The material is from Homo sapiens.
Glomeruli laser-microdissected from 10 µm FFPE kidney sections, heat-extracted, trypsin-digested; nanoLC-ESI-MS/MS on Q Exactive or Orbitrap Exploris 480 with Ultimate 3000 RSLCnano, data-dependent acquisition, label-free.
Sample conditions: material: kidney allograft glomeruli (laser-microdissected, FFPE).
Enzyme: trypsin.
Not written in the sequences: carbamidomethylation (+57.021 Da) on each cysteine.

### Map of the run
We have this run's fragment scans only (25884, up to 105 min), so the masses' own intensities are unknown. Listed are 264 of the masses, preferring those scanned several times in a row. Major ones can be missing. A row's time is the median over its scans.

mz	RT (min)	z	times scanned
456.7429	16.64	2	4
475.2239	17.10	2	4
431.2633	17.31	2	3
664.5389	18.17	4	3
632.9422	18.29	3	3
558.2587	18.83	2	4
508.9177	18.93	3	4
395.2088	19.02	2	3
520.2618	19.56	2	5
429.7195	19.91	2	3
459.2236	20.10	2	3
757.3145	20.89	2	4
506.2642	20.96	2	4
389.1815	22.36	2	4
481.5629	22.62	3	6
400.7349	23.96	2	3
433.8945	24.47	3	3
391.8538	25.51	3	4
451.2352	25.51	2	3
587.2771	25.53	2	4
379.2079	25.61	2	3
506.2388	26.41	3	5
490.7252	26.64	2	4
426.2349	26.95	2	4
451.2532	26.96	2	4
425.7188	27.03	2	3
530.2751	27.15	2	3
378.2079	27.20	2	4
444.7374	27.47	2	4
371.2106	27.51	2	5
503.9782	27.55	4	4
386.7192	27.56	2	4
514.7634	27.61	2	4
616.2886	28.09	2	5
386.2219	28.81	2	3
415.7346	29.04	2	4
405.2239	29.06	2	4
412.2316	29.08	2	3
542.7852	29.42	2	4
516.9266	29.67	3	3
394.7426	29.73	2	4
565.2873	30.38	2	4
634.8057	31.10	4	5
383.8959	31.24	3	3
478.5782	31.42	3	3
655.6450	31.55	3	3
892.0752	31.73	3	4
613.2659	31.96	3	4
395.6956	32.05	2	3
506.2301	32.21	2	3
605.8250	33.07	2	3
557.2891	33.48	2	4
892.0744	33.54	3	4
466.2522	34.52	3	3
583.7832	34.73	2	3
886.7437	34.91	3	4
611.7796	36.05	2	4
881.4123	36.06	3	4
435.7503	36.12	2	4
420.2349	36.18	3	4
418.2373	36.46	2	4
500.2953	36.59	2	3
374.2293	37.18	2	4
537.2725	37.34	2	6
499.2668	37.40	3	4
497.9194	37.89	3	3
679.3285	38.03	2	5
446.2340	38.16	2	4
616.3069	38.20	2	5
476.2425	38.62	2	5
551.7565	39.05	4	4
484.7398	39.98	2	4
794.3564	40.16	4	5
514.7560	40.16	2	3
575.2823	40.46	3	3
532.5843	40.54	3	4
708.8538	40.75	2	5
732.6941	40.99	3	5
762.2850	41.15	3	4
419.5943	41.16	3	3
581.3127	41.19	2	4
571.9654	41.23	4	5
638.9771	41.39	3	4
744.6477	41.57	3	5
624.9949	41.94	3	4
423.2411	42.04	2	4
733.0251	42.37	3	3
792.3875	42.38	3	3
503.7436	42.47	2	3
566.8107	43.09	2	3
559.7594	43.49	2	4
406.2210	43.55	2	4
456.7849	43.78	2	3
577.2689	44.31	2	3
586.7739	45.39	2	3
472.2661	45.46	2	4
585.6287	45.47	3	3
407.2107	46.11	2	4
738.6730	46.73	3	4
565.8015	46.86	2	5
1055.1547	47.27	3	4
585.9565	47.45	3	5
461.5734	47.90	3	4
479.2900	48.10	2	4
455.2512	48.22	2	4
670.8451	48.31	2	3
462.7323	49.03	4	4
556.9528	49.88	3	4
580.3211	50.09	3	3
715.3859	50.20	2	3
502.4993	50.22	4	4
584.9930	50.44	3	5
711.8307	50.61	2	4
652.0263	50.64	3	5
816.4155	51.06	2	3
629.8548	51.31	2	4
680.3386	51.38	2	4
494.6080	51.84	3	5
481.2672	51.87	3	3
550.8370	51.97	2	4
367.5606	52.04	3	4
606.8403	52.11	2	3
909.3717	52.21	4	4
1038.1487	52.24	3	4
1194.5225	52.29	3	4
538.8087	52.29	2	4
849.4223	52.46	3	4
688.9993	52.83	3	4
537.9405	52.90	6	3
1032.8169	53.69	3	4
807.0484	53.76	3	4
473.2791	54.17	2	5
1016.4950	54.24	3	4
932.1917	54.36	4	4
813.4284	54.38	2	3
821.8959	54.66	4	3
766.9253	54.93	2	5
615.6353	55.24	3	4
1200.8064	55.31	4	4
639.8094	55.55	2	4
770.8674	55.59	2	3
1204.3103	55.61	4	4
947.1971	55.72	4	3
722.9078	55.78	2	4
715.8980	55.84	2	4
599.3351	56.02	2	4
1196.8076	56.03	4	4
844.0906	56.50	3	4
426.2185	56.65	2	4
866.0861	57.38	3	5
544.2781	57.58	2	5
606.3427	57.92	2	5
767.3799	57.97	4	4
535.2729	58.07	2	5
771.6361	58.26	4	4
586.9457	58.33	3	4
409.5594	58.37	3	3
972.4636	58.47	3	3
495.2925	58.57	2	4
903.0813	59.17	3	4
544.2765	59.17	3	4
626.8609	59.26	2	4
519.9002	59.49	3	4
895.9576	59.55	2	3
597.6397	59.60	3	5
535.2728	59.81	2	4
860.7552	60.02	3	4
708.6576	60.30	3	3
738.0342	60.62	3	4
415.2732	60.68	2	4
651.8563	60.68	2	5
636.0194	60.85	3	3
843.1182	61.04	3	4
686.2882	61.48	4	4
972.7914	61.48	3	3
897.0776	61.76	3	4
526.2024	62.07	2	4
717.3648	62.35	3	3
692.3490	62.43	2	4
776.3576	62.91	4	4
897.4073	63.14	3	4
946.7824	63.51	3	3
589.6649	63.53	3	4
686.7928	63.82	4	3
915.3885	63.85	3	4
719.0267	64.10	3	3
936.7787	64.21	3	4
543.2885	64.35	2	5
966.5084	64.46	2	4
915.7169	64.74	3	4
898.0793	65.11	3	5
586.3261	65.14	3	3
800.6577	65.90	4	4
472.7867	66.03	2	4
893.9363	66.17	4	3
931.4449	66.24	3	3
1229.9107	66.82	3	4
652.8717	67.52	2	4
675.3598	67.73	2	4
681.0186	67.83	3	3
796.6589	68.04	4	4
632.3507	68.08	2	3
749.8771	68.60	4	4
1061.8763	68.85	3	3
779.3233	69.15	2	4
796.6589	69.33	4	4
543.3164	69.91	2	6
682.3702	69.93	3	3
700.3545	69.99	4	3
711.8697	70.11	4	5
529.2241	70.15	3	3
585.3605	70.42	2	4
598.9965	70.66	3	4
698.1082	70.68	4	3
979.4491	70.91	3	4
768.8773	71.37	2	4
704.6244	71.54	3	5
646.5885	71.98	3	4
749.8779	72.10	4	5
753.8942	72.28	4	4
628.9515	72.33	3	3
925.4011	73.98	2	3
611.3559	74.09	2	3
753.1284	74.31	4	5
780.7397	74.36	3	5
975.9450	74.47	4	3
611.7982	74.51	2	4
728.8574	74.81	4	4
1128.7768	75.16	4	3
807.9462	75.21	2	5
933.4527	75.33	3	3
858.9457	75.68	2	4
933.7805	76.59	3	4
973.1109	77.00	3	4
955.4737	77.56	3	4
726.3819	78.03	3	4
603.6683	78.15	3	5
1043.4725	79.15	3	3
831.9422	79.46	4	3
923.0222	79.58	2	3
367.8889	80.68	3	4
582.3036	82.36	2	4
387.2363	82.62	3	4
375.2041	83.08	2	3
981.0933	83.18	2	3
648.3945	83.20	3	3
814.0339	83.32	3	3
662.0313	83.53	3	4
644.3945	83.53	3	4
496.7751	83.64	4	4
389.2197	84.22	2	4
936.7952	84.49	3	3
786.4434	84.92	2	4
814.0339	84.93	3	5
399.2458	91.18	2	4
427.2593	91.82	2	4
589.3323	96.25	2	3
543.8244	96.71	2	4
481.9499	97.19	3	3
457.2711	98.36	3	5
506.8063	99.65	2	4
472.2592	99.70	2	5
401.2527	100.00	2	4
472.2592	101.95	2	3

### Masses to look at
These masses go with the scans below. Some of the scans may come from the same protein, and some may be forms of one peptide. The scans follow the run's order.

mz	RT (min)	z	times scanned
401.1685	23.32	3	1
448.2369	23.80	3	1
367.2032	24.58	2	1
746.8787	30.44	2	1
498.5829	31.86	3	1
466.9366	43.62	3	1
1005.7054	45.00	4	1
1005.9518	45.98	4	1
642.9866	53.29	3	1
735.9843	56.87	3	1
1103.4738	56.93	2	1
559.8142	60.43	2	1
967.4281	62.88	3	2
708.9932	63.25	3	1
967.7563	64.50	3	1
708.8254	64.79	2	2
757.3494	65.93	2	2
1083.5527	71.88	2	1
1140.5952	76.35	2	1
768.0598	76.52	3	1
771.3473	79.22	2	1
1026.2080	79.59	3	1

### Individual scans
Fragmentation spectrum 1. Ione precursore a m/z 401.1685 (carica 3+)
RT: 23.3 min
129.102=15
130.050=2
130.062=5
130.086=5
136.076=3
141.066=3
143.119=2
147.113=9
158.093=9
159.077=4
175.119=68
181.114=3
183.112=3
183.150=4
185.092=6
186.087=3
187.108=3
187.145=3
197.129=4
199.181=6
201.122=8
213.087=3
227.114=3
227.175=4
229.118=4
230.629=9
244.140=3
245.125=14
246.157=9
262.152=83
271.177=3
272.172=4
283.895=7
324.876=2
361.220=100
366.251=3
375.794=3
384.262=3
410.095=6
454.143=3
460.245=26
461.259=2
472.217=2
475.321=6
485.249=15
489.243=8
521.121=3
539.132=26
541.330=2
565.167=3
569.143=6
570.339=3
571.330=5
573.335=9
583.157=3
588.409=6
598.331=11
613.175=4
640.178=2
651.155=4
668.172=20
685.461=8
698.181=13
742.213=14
Putative peptide: ITESEEVVSR, carrying an iron(III) ion in place of three protons (+52.911 Da) at an undetermined site [90%]
From: Prelamin-A/C (LMNA, P02545)
Labelled peaks: 158.093 (y1-NH3); 175.119 (y1); 181.114 (y3++); 187.108 (int VS); 187.145 (a2); 197.129 (b2-H2O); 201.122 (int EV-CO); 229.118 (int EV); 244.140 (y2-H2O); 245.125 (y2-NH3); 262.152 (y2); 361.220 (y3); 613.175 (b5); 742.213 (b6)

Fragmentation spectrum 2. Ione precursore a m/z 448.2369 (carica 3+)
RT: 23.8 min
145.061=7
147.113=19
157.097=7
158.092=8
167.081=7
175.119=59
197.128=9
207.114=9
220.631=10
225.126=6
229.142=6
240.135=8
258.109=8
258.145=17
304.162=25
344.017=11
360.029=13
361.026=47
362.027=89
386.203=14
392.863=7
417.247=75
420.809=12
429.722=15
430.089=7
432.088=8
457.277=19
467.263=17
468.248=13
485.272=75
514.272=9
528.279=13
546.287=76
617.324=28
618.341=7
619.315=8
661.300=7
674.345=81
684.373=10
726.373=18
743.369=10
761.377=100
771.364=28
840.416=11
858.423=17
Putative peptide: KEQVPSGAELER [99%]
From: LIM domain only protein 7 (LMO7, Q8WWI1)
Labelled peaks: 145.061 (int SG); 158.092 (y1-NH3); 175.119 (y1); 197.128 (int VP); 240.135 (b2-H2O); 258.109 (int EQ); 258.145 (b2); 304.162 (y2); 386.203 (b3); 417.247 (y3); 429.722 (y8++); 457.277 (a4); 467.263 (b4-H2O); 468.248 (b4-NH3); 485.272 (b4); 528.279 (y4-H2O); 546.287 (y4); 617.324 (y5); 674.345 (y6); 726.373 (b7); 743.369 (y7-H2O); 761.377 (y7); 840.416 (y8-H2O); 858.423 (y8)

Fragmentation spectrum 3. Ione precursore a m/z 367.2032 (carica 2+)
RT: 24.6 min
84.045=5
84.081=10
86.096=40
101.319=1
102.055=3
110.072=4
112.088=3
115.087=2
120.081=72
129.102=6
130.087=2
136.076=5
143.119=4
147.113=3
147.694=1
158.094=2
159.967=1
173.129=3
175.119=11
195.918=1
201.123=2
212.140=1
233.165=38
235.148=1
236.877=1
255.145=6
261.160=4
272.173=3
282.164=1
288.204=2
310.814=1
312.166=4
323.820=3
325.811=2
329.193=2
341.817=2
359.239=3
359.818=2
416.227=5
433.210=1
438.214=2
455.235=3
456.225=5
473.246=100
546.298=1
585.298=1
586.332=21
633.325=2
Putative peptide: FLGSGPR [99%]
From: Fumarate hydratase, mitochondrial (FH, P07954)
Labelled peaks: 86.096 (L/I immonium); 112.088 (R-NH3 immonium); 120.081 (F immonium); 158.094 (y1-NH3); 175.119 (y1); 233.165 (a2); 255.145 (y2-NH3); 261.160 (b2); 272.173 (y2); 312.166 (y3-NH3); 329.193 (y3); 416.227 (y4); 455.235 (y5-H2O); 456.225 (y5-NH3); 473.246 (y5); 586.332 (y6)

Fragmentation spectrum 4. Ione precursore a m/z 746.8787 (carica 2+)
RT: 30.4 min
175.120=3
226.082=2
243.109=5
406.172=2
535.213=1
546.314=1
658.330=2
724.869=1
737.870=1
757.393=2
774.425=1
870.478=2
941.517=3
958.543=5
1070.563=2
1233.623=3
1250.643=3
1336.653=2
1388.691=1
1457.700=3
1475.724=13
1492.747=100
Putative peptide: NQYEALVETNRR [99%]
From: Keratin, type I cuticular Ha3-II (KRT33B, Q14525) (or a close relative), a common contaminant
Labelled peaks: 175.120 (y1); 226.082 (b2-NH3); 243.109 (b2); 406.172 (b3); 535.213 (b4); 546.314 (y4); 658.330 (y5-NH3); 737.870 (p-H2O++); 757.393 (y6-NH3); 774.425 (y6); 870.478 (y7-NH3); 941.517 (y8-NH3); 958.543 (y8); 1070.563 (y9-NH3); 1233.623 (y10-NH3); 1250.643 (y10); 1492.747 (p)

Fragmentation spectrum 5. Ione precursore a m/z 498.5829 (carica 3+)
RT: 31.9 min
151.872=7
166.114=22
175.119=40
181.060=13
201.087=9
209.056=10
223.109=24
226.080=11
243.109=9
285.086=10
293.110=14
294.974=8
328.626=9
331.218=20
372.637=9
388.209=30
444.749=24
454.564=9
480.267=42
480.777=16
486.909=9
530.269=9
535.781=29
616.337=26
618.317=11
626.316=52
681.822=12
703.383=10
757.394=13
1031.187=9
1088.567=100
Putative peptide: NQYEALVETN[+0.9840]RR [99%]
From: Keratin, type I cuticular Ha3-II (KRT33B, Q14525) (or a close relative), a common contaminant
Labelled peaks: 166.114 (y2++); 175.119 (y1); 201.087 (int EA); 226.080 (b2-NH3); 243.109 (b2); 331.218 (y2); 388.209 (y6++); 444.749 (y7++); 480.267 (y8++); 530.269 (y4-NH3); 535.781 (y9-H2O++); 626.316 (y10++); 757.394 (y6-H2O); 1088.567 (y9)

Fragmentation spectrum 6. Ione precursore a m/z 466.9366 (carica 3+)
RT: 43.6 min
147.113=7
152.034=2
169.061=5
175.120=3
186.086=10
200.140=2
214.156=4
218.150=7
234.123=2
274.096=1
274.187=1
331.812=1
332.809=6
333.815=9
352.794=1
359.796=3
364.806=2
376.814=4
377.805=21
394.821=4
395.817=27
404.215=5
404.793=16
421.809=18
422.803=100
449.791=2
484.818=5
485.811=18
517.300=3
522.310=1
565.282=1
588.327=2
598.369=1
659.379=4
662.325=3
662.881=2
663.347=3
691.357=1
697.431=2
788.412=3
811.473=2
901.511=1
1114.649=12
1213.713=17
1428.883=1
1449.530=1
Putative peptide: GQVAK[+14.0157]LEAALGEAK [90%]
From: Prelamin-A/C (LMNA, P02545)
Labelled peaks: 147.113 (y1); 169.061 (b2-NH3); 186.086 (b2); 200.140 (y2-H2O); 218.150 (y2); 404.215 (y4); 517.300 (y5); 522.310 (y10++); 588.327 (y6); 659.379 (y7); 662.881 (y13-NH3++); 788.412 (y8); 811.473 (b8); 901.511 (y9); 1114.649 (y11); 1213.713 (y12)

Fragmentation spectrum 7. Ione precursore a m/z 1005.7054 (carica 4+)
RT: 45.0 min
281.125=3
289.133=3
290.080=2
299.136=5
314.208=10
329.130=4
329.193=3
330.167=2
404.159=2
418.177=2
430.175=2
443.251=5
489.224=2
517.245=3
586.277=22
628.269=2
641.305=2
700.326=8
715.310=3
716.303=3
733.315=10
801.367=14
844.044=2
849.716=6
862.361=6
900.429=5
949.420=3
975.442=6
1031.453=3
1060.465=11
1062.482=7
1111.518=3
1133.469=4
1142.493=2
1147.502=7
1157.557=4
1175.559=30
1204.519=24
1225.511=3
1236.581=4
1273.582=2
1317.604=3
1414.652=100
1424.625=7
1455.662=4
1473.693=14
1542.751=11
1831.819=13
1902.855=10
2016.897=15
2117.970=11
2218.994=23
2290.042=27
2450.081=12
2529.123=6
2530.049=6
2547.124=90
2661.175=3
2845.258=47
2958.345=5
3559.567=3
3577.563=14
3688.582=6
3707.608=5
Putative peptide: SLLESEDCKLPSNPCATTNACEKPIGSCVTNPCGPR [99%]
From: Keratin, type I cuticular Ha3-II (KRT33B, Q14525) (or a close relative), a common contaminant
Labelled peaks: 281.125 (int PSN-H2O); 289.133 (int CK); 290.080 (int CE); 299.136 (int PSN); 314.208 (b3); 329.130 (int PCA); 329.193 (y3); 330.167 (int LES); 404.159 (int DCK); 418.177 (int CEK); 430.175 (int PCAT); 443.251 (b4); 489.224 (y4); 517.245 (int DCKL); 586.277 (y5); 641.305 (b6-H2O); 700.326 (y6); 801.367 (y7); 849.716 (y23+++); 900.429 (y8); 1060.465 (y9); 1062.482 (b9); 1147.502 (y10); 1157.557 (b10-H2O); 1175.559 (b10); 1204.519 (y11); 1317.604 (y12); 1414.652 (y13); 1455.662 (b13-H2O); 1473.693 (b13); 1542.751 (y14); 1831.819 (y16); 1902.855 (b17); 2016.897 (y18); 2117.970 (b19); 2218.994 (y20); 2290.042 (y21); 2450.081 (y22); 2529.123 (y23-H2O); 2547.124 (y23); 2661.175 (y24); 2845.258 (y26); 2958.345 (y27); 3559.567 (y32-H2O); 3577.563 (y32); 3688.582 (y33-H2O)

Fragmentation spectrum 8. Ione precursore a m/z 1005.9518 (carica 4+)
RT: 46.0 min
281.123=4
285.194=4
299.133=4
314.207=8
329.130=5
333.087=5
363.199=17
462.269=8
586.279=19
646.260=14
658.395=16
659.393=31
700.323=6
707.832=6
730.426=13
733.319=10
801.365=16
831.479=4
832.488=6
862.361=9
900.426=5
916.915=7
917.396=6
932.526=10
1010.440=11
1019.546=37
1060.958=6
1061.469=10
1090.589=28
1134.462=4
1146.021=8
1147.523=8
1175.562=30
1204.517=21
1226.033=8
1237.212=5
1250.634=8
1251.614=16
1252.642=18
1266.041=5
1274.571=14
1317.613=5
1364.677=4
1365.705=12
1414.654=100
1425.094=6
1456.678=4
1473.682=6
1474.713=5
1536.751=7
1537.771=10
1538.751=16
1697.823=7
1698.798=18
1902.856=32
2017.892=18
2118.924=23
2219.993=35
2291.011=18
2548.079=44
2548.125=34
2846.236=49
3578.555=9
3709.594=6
Against scan 7, this peptide measures about 0.99 Da heavier. Shared peaks include scan 7's b17, y5, y6, y7, y8, y11, y12 and y13. Shifted by that mass: scan 7's b19 to 2118.924, y18 to 2017.892, y20 to 2219.993, y21 to 2291.011, y23 to 2548.125.
Putative peptide: SLLESEDCKLPSNPCATTN[+0.9840]ACEKPIGSCVTNPCGPR [80%] / none of these [20%]
From: Keratin, type I cuticular Ha3-II (KRT33B, Q14525) (or a close relative), a common contaminant, if the peptide is right
Labelled peaks: 281.123 (int PSN-H2O); 299.133 (int PSN); 314.207 (b3); 329.130 (int PCA); 586.279 (y5); 700.323 (y6); 707.832 (y13++); 801.365 (y7); 900.426 (y8); 1146.021 (y21++); 1175.562 (b10); 1204.517 (y11); 1226.033 (y22++); 1266.041 (y23-NH3++); 1274.571 (y23++); 1317.613 (y12); 1414.654 (y13); 1456.678 (b13-NH3); 1473.682 (b13); 1902.856 (b17); 2017.892 (y18); 2118.924 (b19); 2219.993 (y20); 2291.011 (y21); 2548.125 (y23); 2846.236 (y26); 3578.555 (y32)

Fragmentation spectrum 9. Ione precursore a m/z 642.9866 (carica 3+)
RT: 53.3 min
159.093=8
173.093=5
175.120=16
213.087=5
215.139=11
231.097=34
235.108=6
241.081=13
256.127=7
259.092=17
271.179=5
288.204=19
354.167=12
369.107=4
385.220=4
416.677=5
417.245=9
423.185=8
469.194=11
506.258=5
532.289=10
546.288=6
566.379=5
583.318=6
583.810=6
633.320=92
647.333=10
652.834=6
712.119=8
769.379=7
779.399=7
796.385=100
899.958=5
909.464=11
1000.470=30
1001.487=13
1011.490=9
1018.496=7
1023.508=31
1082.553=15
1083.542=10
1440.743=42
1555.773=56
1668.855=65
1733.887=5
Putative peptide: EELDFQK[+14.0157]NIYSEELR [90%]
From: Prelamin-A/C (LMNA, P02545)
Labelled peaks: 175.120 (y1); 231.097 (a2); 241.081 (b2-H2O); 259.092 (b2); 271.179 (y2-NH3); 288.204 (y2); 354.167 (b3-H2O); 385.220 (int QK[+14.0157]N); 417.245 (y3); 469.194 (b4-H2O); 532.289 (int FQK[+14.0157]N); 546.288 (y4); 583.318 (y9++); 633.320 (y5); 647.333 (y10++); 769.379 (y12-H2O++); 796.385 (y6); 909.464 (y7); 1000.470 (b8-H2O); 1018.496 (b8); 1023.508 (y8); 1440.743 (y11); 1555.773 (y12); 1668.855 (y13)

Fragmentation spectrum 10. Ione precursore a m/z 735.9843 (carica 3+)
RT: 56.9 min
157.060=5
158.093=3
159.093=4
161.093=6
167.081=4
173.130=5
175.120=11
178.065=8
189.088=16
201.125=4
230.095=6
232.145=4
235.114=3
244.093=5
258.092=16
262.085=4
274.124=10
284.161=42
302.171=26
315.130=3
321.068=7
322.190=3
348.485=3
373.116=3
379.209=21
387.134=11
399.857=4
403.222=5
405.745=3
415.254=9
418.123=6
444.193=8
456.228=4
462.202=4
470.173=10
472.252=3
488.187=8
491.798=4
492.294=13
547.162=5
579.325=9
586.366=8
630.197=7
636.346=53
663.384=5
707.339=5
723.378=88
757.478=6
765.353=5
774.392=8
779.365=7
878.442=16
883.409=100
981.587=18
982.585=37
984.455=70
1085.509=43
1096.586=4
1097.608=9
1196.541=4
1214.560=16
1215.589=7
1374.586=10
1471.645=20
Putative peptide: TSILCCPCQ[+0.9840]TTCSGSLGFR [99%]
From: Keratin-associated protein 13-4 (KRTAP13-4, Q3LI77) (or a close relative), a common contaminant
Labelled peaks: 158.093 (y1-NH3); 161.093 (a2); 173.130 (int SI-CO); 175.120 (y1); 189.088 (b2); 201.125 (int SI); 230.095 (int CP-CO); 258.092 (int CP); 262.085 (int TC); 274.124 (int LC); 284.161 (b3-H2O); 302.171 (b3); 321.068 (int CC); 322.190 (y2); 379.209 (y3); 387.134 (int PCQ[+0.9840]); 415.254 (b4); 418.123 (int CCP); 492.294 (y4); 547.162 (int CPCQ[+0.9840]); 579.325 (y5); 636.346 (y6); 723.378 (y7); 883.409 (y8); 984.455 (y9); 1085.509 (y10); 1196.541 (y11-H2O); 1214.560 (y11); 1374.586 (y12); 1471.645 (y13)

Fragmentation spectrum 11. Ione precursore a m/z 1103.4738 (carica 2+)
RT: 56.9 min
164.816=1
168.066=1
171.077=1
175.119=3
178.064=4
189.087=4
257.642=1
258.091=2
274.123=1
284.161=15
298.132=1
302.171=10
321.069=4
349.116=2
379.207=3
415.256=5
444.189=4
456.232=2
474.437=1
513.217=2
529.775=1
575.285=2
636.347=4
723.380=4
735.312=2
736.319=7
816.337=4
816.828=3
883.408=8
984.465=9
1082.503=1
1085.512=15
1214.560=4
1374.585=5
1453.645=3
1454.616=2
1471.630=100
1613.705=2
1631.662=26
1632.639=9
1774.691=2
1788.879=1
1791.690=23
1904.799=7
The same neutral mass as scan 10, in a different charge state and at about the same time. Shared peaks include scan 10's y6, y7, y8, y9, y10, y11, y12 and y13.
Putative peptide: TSILCCPCQ[+0.9840]TTCSGSLGFR [99%]
From: Keratin-associated protein 13-4 (KRTAP13-4, Q3LI77) (or a close relative), a common contaminant
Labelled peaks: 171.077 (b2-H2O); 175.119 (y1); 189.087 (b2); 258.091 (int CP); 274.123 (int LC); 284.161 (b3-H2O); 302.171 (b3); 321.069 (int CC); 349.116 (int TCS); 379.207 (y3); 415.256 (b4); 575.285 (b5); 636.347 (y6); 723.380 (y7); 735.312 (b6); 736.319 (y13++); 816.337 (y14++); 883.408 (y8); 984.465 (y9); 1085.512 (y10); 1214.560 (y11); 1374.585 (y12); 1454.616 (y13-NH3); 1471.630 (y13); 1631.662 (y14); 1791.690 (y15); 1904.799 (y16)

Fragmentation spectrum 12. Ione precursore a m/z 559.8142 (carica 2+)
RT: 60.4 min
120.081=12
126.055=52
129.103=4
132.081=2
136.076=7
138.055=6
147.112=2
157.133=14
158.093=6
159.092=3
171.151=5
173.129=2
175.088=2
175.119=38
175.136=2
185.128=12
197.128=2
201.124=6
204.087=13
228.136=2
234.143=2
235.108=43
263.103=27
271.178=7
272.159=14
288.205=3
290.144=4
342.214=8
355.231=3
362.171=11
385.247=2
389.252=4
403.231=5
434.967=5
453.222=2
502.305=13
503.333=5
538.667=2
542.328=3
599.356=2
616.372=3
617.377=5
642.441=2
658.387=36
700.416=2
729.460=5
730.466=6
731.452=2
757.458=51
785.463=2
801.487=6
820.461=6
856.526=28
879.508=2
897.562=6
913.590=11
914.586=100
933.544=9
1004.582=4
Putative peptide: DFVVK[+27.9949]VIDR [90%]
From: Collagen alpha-1(VI) chain (COL6A1, P12109)
Labelled peaks: 120.081 (F immonium); 158.093 (y1-NH3); 175.119 (y1); 235.108 (a2); 263.103 (b2); 290.144 (y2); 362.171 (b3); 403.231 (y3); 502.305 (int FVVK[+27.9949]); 658.387 (y5); 757.458 (y6); 856.526 (y7)

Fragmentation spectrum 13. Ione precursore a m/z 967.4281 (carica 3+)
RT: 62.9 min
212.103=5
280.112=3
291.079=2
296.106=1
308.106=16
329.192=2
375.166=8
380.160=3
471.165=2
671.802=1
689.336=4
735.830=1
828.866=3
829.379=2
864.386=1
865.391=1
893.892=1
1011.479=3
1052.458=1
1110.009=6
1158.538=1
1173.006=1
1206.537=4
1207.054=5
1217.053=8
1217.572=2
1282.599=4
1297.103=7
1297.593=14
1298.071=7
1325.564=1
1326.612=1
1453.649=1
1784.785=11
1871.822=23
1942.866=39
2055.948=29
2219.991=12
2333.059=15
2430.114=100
Putative peptide: FCYPNYLASGAWQSSCYRPICGSR [99%]
From: Keratin-associated protein 13-4 (KRTAP13-4, Q3LI77) (or a close relative), a common contaminant
Labelled peaks: 212.103 (int PN); 280.112 (a2); 308.106 (b2); 375.166 (int YPN); 471.165 (b3); 671.802 (y11++); 689.336 (y6); 735.830 (y12++); 828.866 (y13++); 864.386 (y14++); 1110.009 (y19++); 1158.538 (y20-NH3++); 1206.537 (y21-H2O++); 1207.054 (y21-NH3++); 1297.103 (y22++); 1325.564 (y11-NH3); 1453.649 (y12-NH3); 1784.785 (y15); 1871.822 (y16); 1942.866 (y17); 2055.948 (y18); 2333.059 (y20); 2430.114 (y21)

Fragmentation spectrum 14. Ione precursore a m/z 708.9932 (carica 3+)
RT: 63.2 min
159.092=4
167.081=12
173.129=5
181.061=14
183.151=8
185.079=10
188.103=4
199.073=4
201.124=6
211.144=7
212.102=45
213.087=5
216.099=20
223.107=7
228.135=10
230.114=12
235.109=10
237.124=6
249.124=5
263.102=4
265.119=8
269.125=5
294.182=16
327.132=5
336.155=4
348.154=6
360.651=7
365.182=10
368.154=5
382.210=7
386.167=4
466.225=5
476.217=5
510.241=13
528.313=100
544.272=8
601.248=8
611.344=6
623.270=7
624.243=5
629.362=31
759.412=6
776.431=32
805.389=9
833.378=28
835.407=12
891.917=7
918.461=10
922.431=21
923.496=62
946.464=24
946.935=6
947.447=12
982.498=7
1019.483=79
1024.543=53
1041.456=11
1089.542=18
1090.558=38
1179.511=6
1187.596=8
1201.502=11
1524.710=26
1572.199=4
Putative peptide: no confident match

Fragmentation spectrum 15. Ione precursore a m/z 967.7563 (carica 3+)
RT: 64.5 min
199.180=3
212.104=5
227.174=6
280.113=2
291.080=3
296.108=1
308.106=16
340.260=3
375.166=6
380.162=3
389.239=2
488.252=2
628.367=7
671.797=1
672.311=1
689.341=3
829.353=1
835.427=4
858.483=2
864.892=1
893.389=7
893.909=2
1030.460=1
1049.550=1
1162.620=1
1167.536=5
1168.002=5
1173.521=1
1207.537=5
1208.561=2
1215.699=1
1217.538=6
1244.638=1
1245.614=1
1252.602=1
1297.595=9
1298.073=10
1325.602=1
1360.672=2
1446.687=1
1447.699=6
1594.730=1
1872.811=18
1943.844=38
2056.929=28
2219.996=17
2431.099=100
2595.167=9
Compared with scan 13, this peptide measures about 0.98 Da heavier. The peaks in common include that scan's b2, y6 and y11++. Moved by the same mass, divided by the ion's charge: scan 13's y13++ to 829.353, y14++ to 864.892, y16 to 1872.811, y17 to 1943.844, y18 to 2056.929.
Putative peptide: FCYPNYLASGAWQ[+0.9840]SSCYRPICGSR [95%]
From: Keratin-associated protein 13-4 (KRTAP13-4, Q3LI77) (or a close relative), a common contaminant
Labelled peaks: 212.104 (int PN); 280.113 (a2); 308.106 (b2); 375.166 (int YPN); 488.252 (int PNYL); 671.797 (y11++); 672.311 (y6-NH3); 689.341 (y6); 829.353 (y13++); 864.892 (y14++); 893.389 (y15++); 1167.536 (y20++); 1173.521 (b10); 1207.537 (y21-NH3++); 1297.595 (y22++); 1872.811 (y16); 1943.844 (y17); 2056.929 (y18); 2219.996 (y19); 2431.099 (y21)

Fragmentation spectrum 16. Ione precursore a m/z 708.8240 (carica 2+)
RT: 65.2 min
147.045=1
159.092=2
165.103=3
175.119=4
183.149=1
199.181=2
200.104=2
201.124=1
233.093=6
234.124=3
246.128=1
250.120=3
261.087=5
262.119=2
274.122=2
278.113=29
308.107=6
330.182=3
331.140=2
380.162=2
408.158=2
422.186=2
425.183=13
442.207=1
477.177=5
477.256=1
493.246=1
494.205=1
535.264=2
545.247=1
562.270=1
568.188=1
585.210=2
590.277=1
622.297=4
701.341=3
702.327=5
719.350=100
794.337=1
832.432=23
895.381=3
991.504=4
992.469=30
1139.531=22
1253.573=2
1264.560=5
Putative peptide: YNFCLPSLSCR [99%]
From: Keratin, type I cuticular Ha3-II (KRT33B, Q14525) (or a close relative), a common contaminant
Labelled peaks: 175.119 (y1); 201.124 (int SL); 234.124 (int NF-CO); 246.128 (int CL-CO); 250.120 (a2); 261.087 (b2-NH3); 262.119 (int NF); 274.122 (int CL); 278.113 (b2); 308.107 (int FC); 408.158 (b3-NH3); 422.186 (y3); 425.183 (b3); 535.264 (y4); 568.188 (b4-NH3); 585.210 (b4); 622.297 (y5); 701.341 (y6-H2O); 702.327 (y6-NH3); 719.350 (y6); 832.432 (y7); 992.469 (y8); 1139.531 (y9); 1253.573 (y10)

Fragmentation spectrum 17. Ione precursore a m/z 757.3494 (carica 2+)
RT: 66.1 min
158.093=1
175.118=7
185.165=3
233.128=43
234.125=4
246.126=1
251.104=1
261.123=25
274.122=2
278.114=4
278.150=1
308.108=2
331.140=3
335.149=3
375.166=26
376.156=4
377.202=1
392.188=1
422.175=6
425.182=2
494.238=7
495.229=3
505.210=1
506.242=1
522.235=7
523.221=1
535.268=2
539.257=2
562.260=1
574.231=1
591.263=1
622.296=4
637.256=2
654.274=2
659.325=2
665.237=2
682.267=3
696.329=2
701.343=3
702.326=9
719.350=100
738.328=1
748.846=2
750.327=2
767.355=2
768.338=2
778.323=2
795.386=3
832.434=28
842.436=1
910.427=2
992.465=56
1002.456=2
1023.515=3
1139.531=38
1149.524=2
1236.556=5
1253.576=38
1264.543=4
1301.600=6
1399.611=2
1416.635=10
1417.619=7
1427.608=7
Compared with scan 16, the neutral mass is about 97.05 Da heavier. Recurring here: scan 16's y1, y4, y5, y6, y7, y8, y9 and y10. Shifted by that mass: scan 16's b2 to 375.166 (b3 here), b3 to 522.235 (b4 here), b4 to 682.267 (b5 here).
Putative peptide: PYNFCLPSLSCR [99%]
From: Keratin, type I cuticular Ha3-II (KRT33B, Q14525) (or a close relative), a common contaminant
Labelled peaks: 158.093 (y1-NH3); 175.118 (y1); 233.128 (a2); 246.126 (int CL-CO); 261.123 (b2); 274.122 (int CL); 278.114 (int YN); 308.108 (int FC); 335.149 (y2); 375.166 (b3); 425.182 (int YNF); 494.238 (a4); 505.210 (b4-NH3); 522.235 (b4); 535.268 (y4); 622.296 (y5); 654.274 (a5); 665.237 (b5-NH3); 682.267 (b5); 701.343 (y6-H2O); 702.326 (y6-NH3); 719.350 (y6); 778.323 (b6-NH3); 832.434 (y7); 992.465 (y8); 1139.531 (y9); 1236.556 (y10-NH3); 1253.576 (y10); 1399.611 (y11-NH3); 1416.635 (y11)

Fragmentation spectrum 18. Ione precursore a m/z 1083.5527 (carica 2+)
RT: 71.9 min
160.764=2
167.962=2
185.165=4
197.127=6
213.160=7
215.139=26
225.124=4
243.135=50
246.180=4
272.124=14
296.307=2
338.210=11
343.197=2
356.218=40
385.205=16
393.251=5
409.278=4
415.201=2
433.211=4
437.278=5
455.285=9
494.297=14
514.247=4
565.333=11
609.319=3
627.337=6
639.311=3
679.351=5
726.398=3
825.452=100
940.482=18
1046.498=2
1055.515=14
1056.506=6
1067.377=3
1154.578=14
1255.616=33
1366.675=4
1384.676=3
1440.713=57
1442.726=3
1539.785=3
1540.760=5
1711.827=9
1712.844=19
Putative peptide: EILVGDVGQTVDDPYATFVK [99%]
From: Cofilin-1 (CFL1, P23528)
Labelled peaks: 185.165 (int LV-CO); 213.160 (int LV); 215.139 (a2); 225.124 (b2-H2O); 243.135 (b2); 246.180 (y2); 272.124 (int VGD); 338.210 (b3-H2O); 356.218 (b3); 393.251 (y3); 433.211 (int PYAT); 437.278 (b4-H2O); 455.285 (b4); 494.297 (y4); 565.333 (y5); 609.319 (b6-H2O); 627.337 (b6); 679.351 (int PYATFV); 726.398 (b7); 825.452 (y7); 940.482 (y8); 1055.515 (y9); 1154.578 (y10); 1255.616 (y11); 1366.675 (y12-NH3); 1440.713 (y13); 1539.785 (y14); 1711.827 (y16)

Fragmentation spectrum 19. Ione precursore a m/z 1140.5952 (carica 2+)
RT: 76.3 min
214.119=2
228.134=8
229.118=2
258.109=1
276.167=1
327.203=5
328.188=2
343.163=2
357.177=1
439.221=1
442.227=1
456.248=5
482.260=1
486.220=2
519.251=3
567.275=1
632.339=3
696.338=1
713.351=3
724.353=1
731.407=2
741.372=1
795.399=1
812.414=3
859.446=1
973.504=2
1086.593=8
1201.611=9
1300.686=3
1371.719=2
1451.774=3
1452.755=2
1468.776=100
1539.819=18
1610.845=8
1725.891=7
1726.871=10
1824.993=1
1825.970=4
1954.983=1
Putative peptide: LNVEVDAAPAVDLNQVLNETR [99%]
From: Keratin, type I cuticular Ha3-II (KRT33B, Q14525) (or a close relative), a common contaminant
Labelled peaks: 214.119 (int NV); 228.134 (b2); 229.118 (int VE); 258.109 (int DAA); 276.167 (y2); 327.203 (b3); 328.188 (int VEV); 343.163 (int NVE); 357.177 (int LNE); 439.221 (b4-NH3); 442.227 (int NVEV); 456.248 (b4); 519.251 (y4); 632.339 (y5); 724.353 (b7-NH3); 731.407 (y6); 741.372 (b7); 795.399 (b8-NH3); 812.414 (b8); 973.504 (y8); 1086.593 (y9); 1201.611 (y10); 1300.686 (y11); 1371.719 (y12); 1451.774 (y13-NH3); 1468.776 (y13); 1539.819 (y14); 1610.845 (y15); 1725.891 (y16)

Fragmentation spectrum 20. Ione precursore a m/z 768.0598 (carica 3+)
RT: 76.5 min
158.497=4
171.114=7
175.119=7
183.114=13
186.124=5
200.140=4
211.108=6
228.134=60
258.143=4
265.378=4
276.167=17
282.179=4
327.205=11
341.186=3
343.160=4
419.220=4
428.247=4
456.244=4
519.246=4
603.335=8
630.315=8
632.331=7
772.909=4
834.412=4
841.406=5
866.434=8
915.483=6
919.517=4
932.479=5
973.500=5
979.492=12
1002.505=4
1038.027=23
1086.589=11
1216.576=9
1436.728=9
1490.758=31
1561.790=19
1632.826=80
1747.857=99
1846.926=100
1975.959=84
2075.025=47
Compared with scan 19, the neutral mass is about 21.98 Da heavier. Shared peaks include scan 19's b2, b3, b4, y2, y4, y5, y8 and y9. Moved by the same mass: that scan's y13 to 1490.758, y14 to 1561.790, y15 to 1632.826, y16 to 1747.857.
Putative peptide: LNVEVDAAPAVDLNQVLNETR, carrying a sodium ion in place of a proton (+21.982 Da) at an undetermined site [90%]
From: Keratin, type I cuticular Ha3-II (KRT33B, Q14525) (or a close relative), a common contaminant
Labelled peaks: 171.114 (int AV); 175.119 (y1); 200.140 (a2); 211.108 (b2-NH3); 228.134 (b2); 276.167 (y2); 327.205 (b3); 343.160 (int NVE); 428.247 (a4); 456.244 (b4); 519.246 (y4); 632.331 (y5); 973.500 (y8); 979.492 (y18-H2O++); 1038.027 (y19++); 1086.589 (y9); 1216.576 (b12); 1490.758 (y13); 1561.790 (y14); 1632.826 (y15); 1747.857 (y16); 1846.926 (y17); 1975.959 (y18); 2075.025 (y19)

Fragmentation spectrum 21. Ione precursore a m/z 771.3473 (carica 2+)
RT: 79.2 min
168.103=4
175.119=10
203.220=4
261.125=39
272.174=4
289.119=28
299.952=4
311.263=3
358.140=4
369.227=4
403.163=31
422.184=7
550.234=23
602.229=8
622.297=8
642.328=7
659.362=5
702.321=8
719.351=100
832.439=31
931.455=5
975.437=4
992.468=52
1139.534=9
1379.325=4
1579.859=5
Against scan 17, the neutral mass is about 28.00 Da heavier. Recurring here: that scan's y1, y5, y6, y7, y8 and y9. Shifted by that mass: scan 17's b2 to 289.119, b3 to 403.163, b4 to 550.234.
Putative peptide: [+27.9949]-PYNFCLPSLSCR [85%] / none of these [15%]
From: Keratin, type I cuticular Ha3-II (KRT33B, Q14525) (or a close relative), a common contaminant
Labelled peaks: 175.119 (y1); 261.125 (a2); 289.119 (b2); 403.163 (b3); 422.184 (y3); 550.234 (b4); 622.297 (y5); 702.321 (y6-NH3); 719.351 (y6); 832.439 (y7); 975.437 (y8-NH3); 992.468 (y8); 1139.534 (y9)

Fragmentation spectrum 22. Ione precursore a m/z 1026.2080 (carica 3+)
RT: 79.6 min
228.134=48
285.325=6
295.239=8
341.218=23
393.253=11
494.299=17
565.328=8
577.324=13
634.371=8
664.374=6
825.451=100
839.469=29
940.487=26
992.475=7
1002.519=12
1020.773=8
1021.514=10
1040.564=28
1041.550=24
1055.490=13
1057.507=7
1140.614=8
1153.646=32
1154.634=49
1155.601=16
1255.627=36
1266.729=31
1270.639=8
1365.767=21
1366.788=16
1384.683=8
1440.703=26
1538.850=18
Putative peptide: NIILEEGK[+14.0157]EILVGDVGQTVDDPYATFVK [25%] / NIILE[+14.0157]EGKEILVGDVGQTVDDPYATFVK [5%] / NIILEE[+14.0157]GKEILVGDVGQTVDDPYATFVK [5%] / NIILEEGKE[+14.0157]ILVGDVGQTVDDPYATFVK [5%] / none of these [60%]
The peaks do not settle the modification site.
From: Cofilin-1 (CFL1, P23528), if the peptide is right
Labelled peaks (top candidate): 228.134 (b2); 341.218 (b3); 393.253 (y3); 494.299 (y4); 565.328 (y5); 577.324 (b10++); 825.451 (y7); 940.487 (y8); 1040.564 (b9); 1055.490 (y9); 1153.646 (b10); 1255.627 (y11); 1266.729 (b11); 1440.703 (y13)

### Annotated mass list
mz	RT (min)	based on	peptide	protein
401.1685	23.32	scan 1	ITESEEVVSR + an iron(III) ion in place of three protons (+52.911 Da) (site open)	LMNA
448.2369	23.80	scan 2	KEQVPSGAELER	LMO7
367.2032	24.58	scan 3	FLGSGPR	FH
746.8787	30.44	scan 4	NQYEALVETNRR	KRT33B (or a close relative), a contaminant
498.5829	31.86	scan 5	NQYEALVETN[+0.9840]RR	KRT33B (or a close relative), a contaminant
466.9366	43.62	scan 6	GQVAK[+14.0157]LEAALGEAK	LMNA
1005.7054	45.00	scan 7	SLLESEDCKLPSNPCATTNACEKPIGSCVTNPCGPR	KRT33B (or a close relative), a contaminant
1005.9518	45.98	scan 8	SLLESEDCKLPSNPCATTN[+0.9840]ACEKPIGSCVTNPCGPR (uncertain)	KRT33B (or a close relative), a contaminant, if the peptide is right
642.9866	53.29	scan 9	EELDFQK[+14.0157]NIYSEELR	LMNA
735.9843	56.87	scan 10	TSILCCPCQ[+0.9840]TTCSGSLGFR	KRTAP13-4 (or a close relative), a contaminant
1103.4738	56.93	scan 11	TSILCCPCQ[+0.9840]TTCSGSLGFR	KRTAP13-4 (or a close relative), a contaminant
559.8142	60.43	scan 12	DFVVK[+27.9949]VIDR	COL6A1
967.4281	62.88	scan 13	FCYPNYLASGAWQSSCYRPICGSR	KRTAP13-4 (or a close relative), a contaminant
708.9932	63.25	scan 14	no label	-
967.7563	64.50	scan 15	FCYPNYLASGAWQ[+0.9840]SSCYRPICGSR	KRTAP13-4 (or a close relative), a contaminant
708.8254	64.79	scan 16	YNFCLPSLSCR	KRT33B (or a close relative), a contaminant
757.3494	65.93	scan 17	PYNFCLPSLSCR	KRT33B (or a close relative), a contaminant
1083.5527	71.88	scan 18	EILVGDVGQTVDDPYATFVK	CFL1
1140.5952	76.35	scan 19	LNVEVDAAPAVDLNQVLNETR	KRT33B (or a close relative), a contaminant
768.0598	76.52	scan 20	LNVEVDAAPAVDLNQVLNETR with a sodium ion in place of a proton (+21.982 Da); the site is not settled	KRT33B (or a close relative), a contaminant
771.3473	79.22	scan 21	[+27.9949]-PYNFCLPSLSCR	KRT33B (or a close relative), a contaminant
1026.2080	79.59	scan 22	NIILEEGK[+14.0157]EILVGDVGQTVDDPYATFVK (only a guess)	CFL1, if the peptide is right

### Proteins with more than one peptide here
- Scans 1, 6 and 9: 3 peptides of Prelamin-A/C (LMNA, P02545). These scans cover residues 63-72, 167-180 and 202-216 of its 664 residues.
- Scans 4, 5, 7, 16, 17, 19, 20 and 21: 5 peptides of Keratin, type I cuticular Ha3-II (KRT33B, Q14525), a common contaminant. These scans cover residues 2-13, 209-241 and 358-393 of its 404 residues. 2 of the peptides could also come from a close relative. Scan 8 may belong here too.
- Scans 10, 11, 13 and 15: 2 peptides of Keratin-associated protein 13-4 (KRTAP13-4, Q3LI77), a common contaminant. These scans cover residues 70-88 and 131-154 of its 160 residues.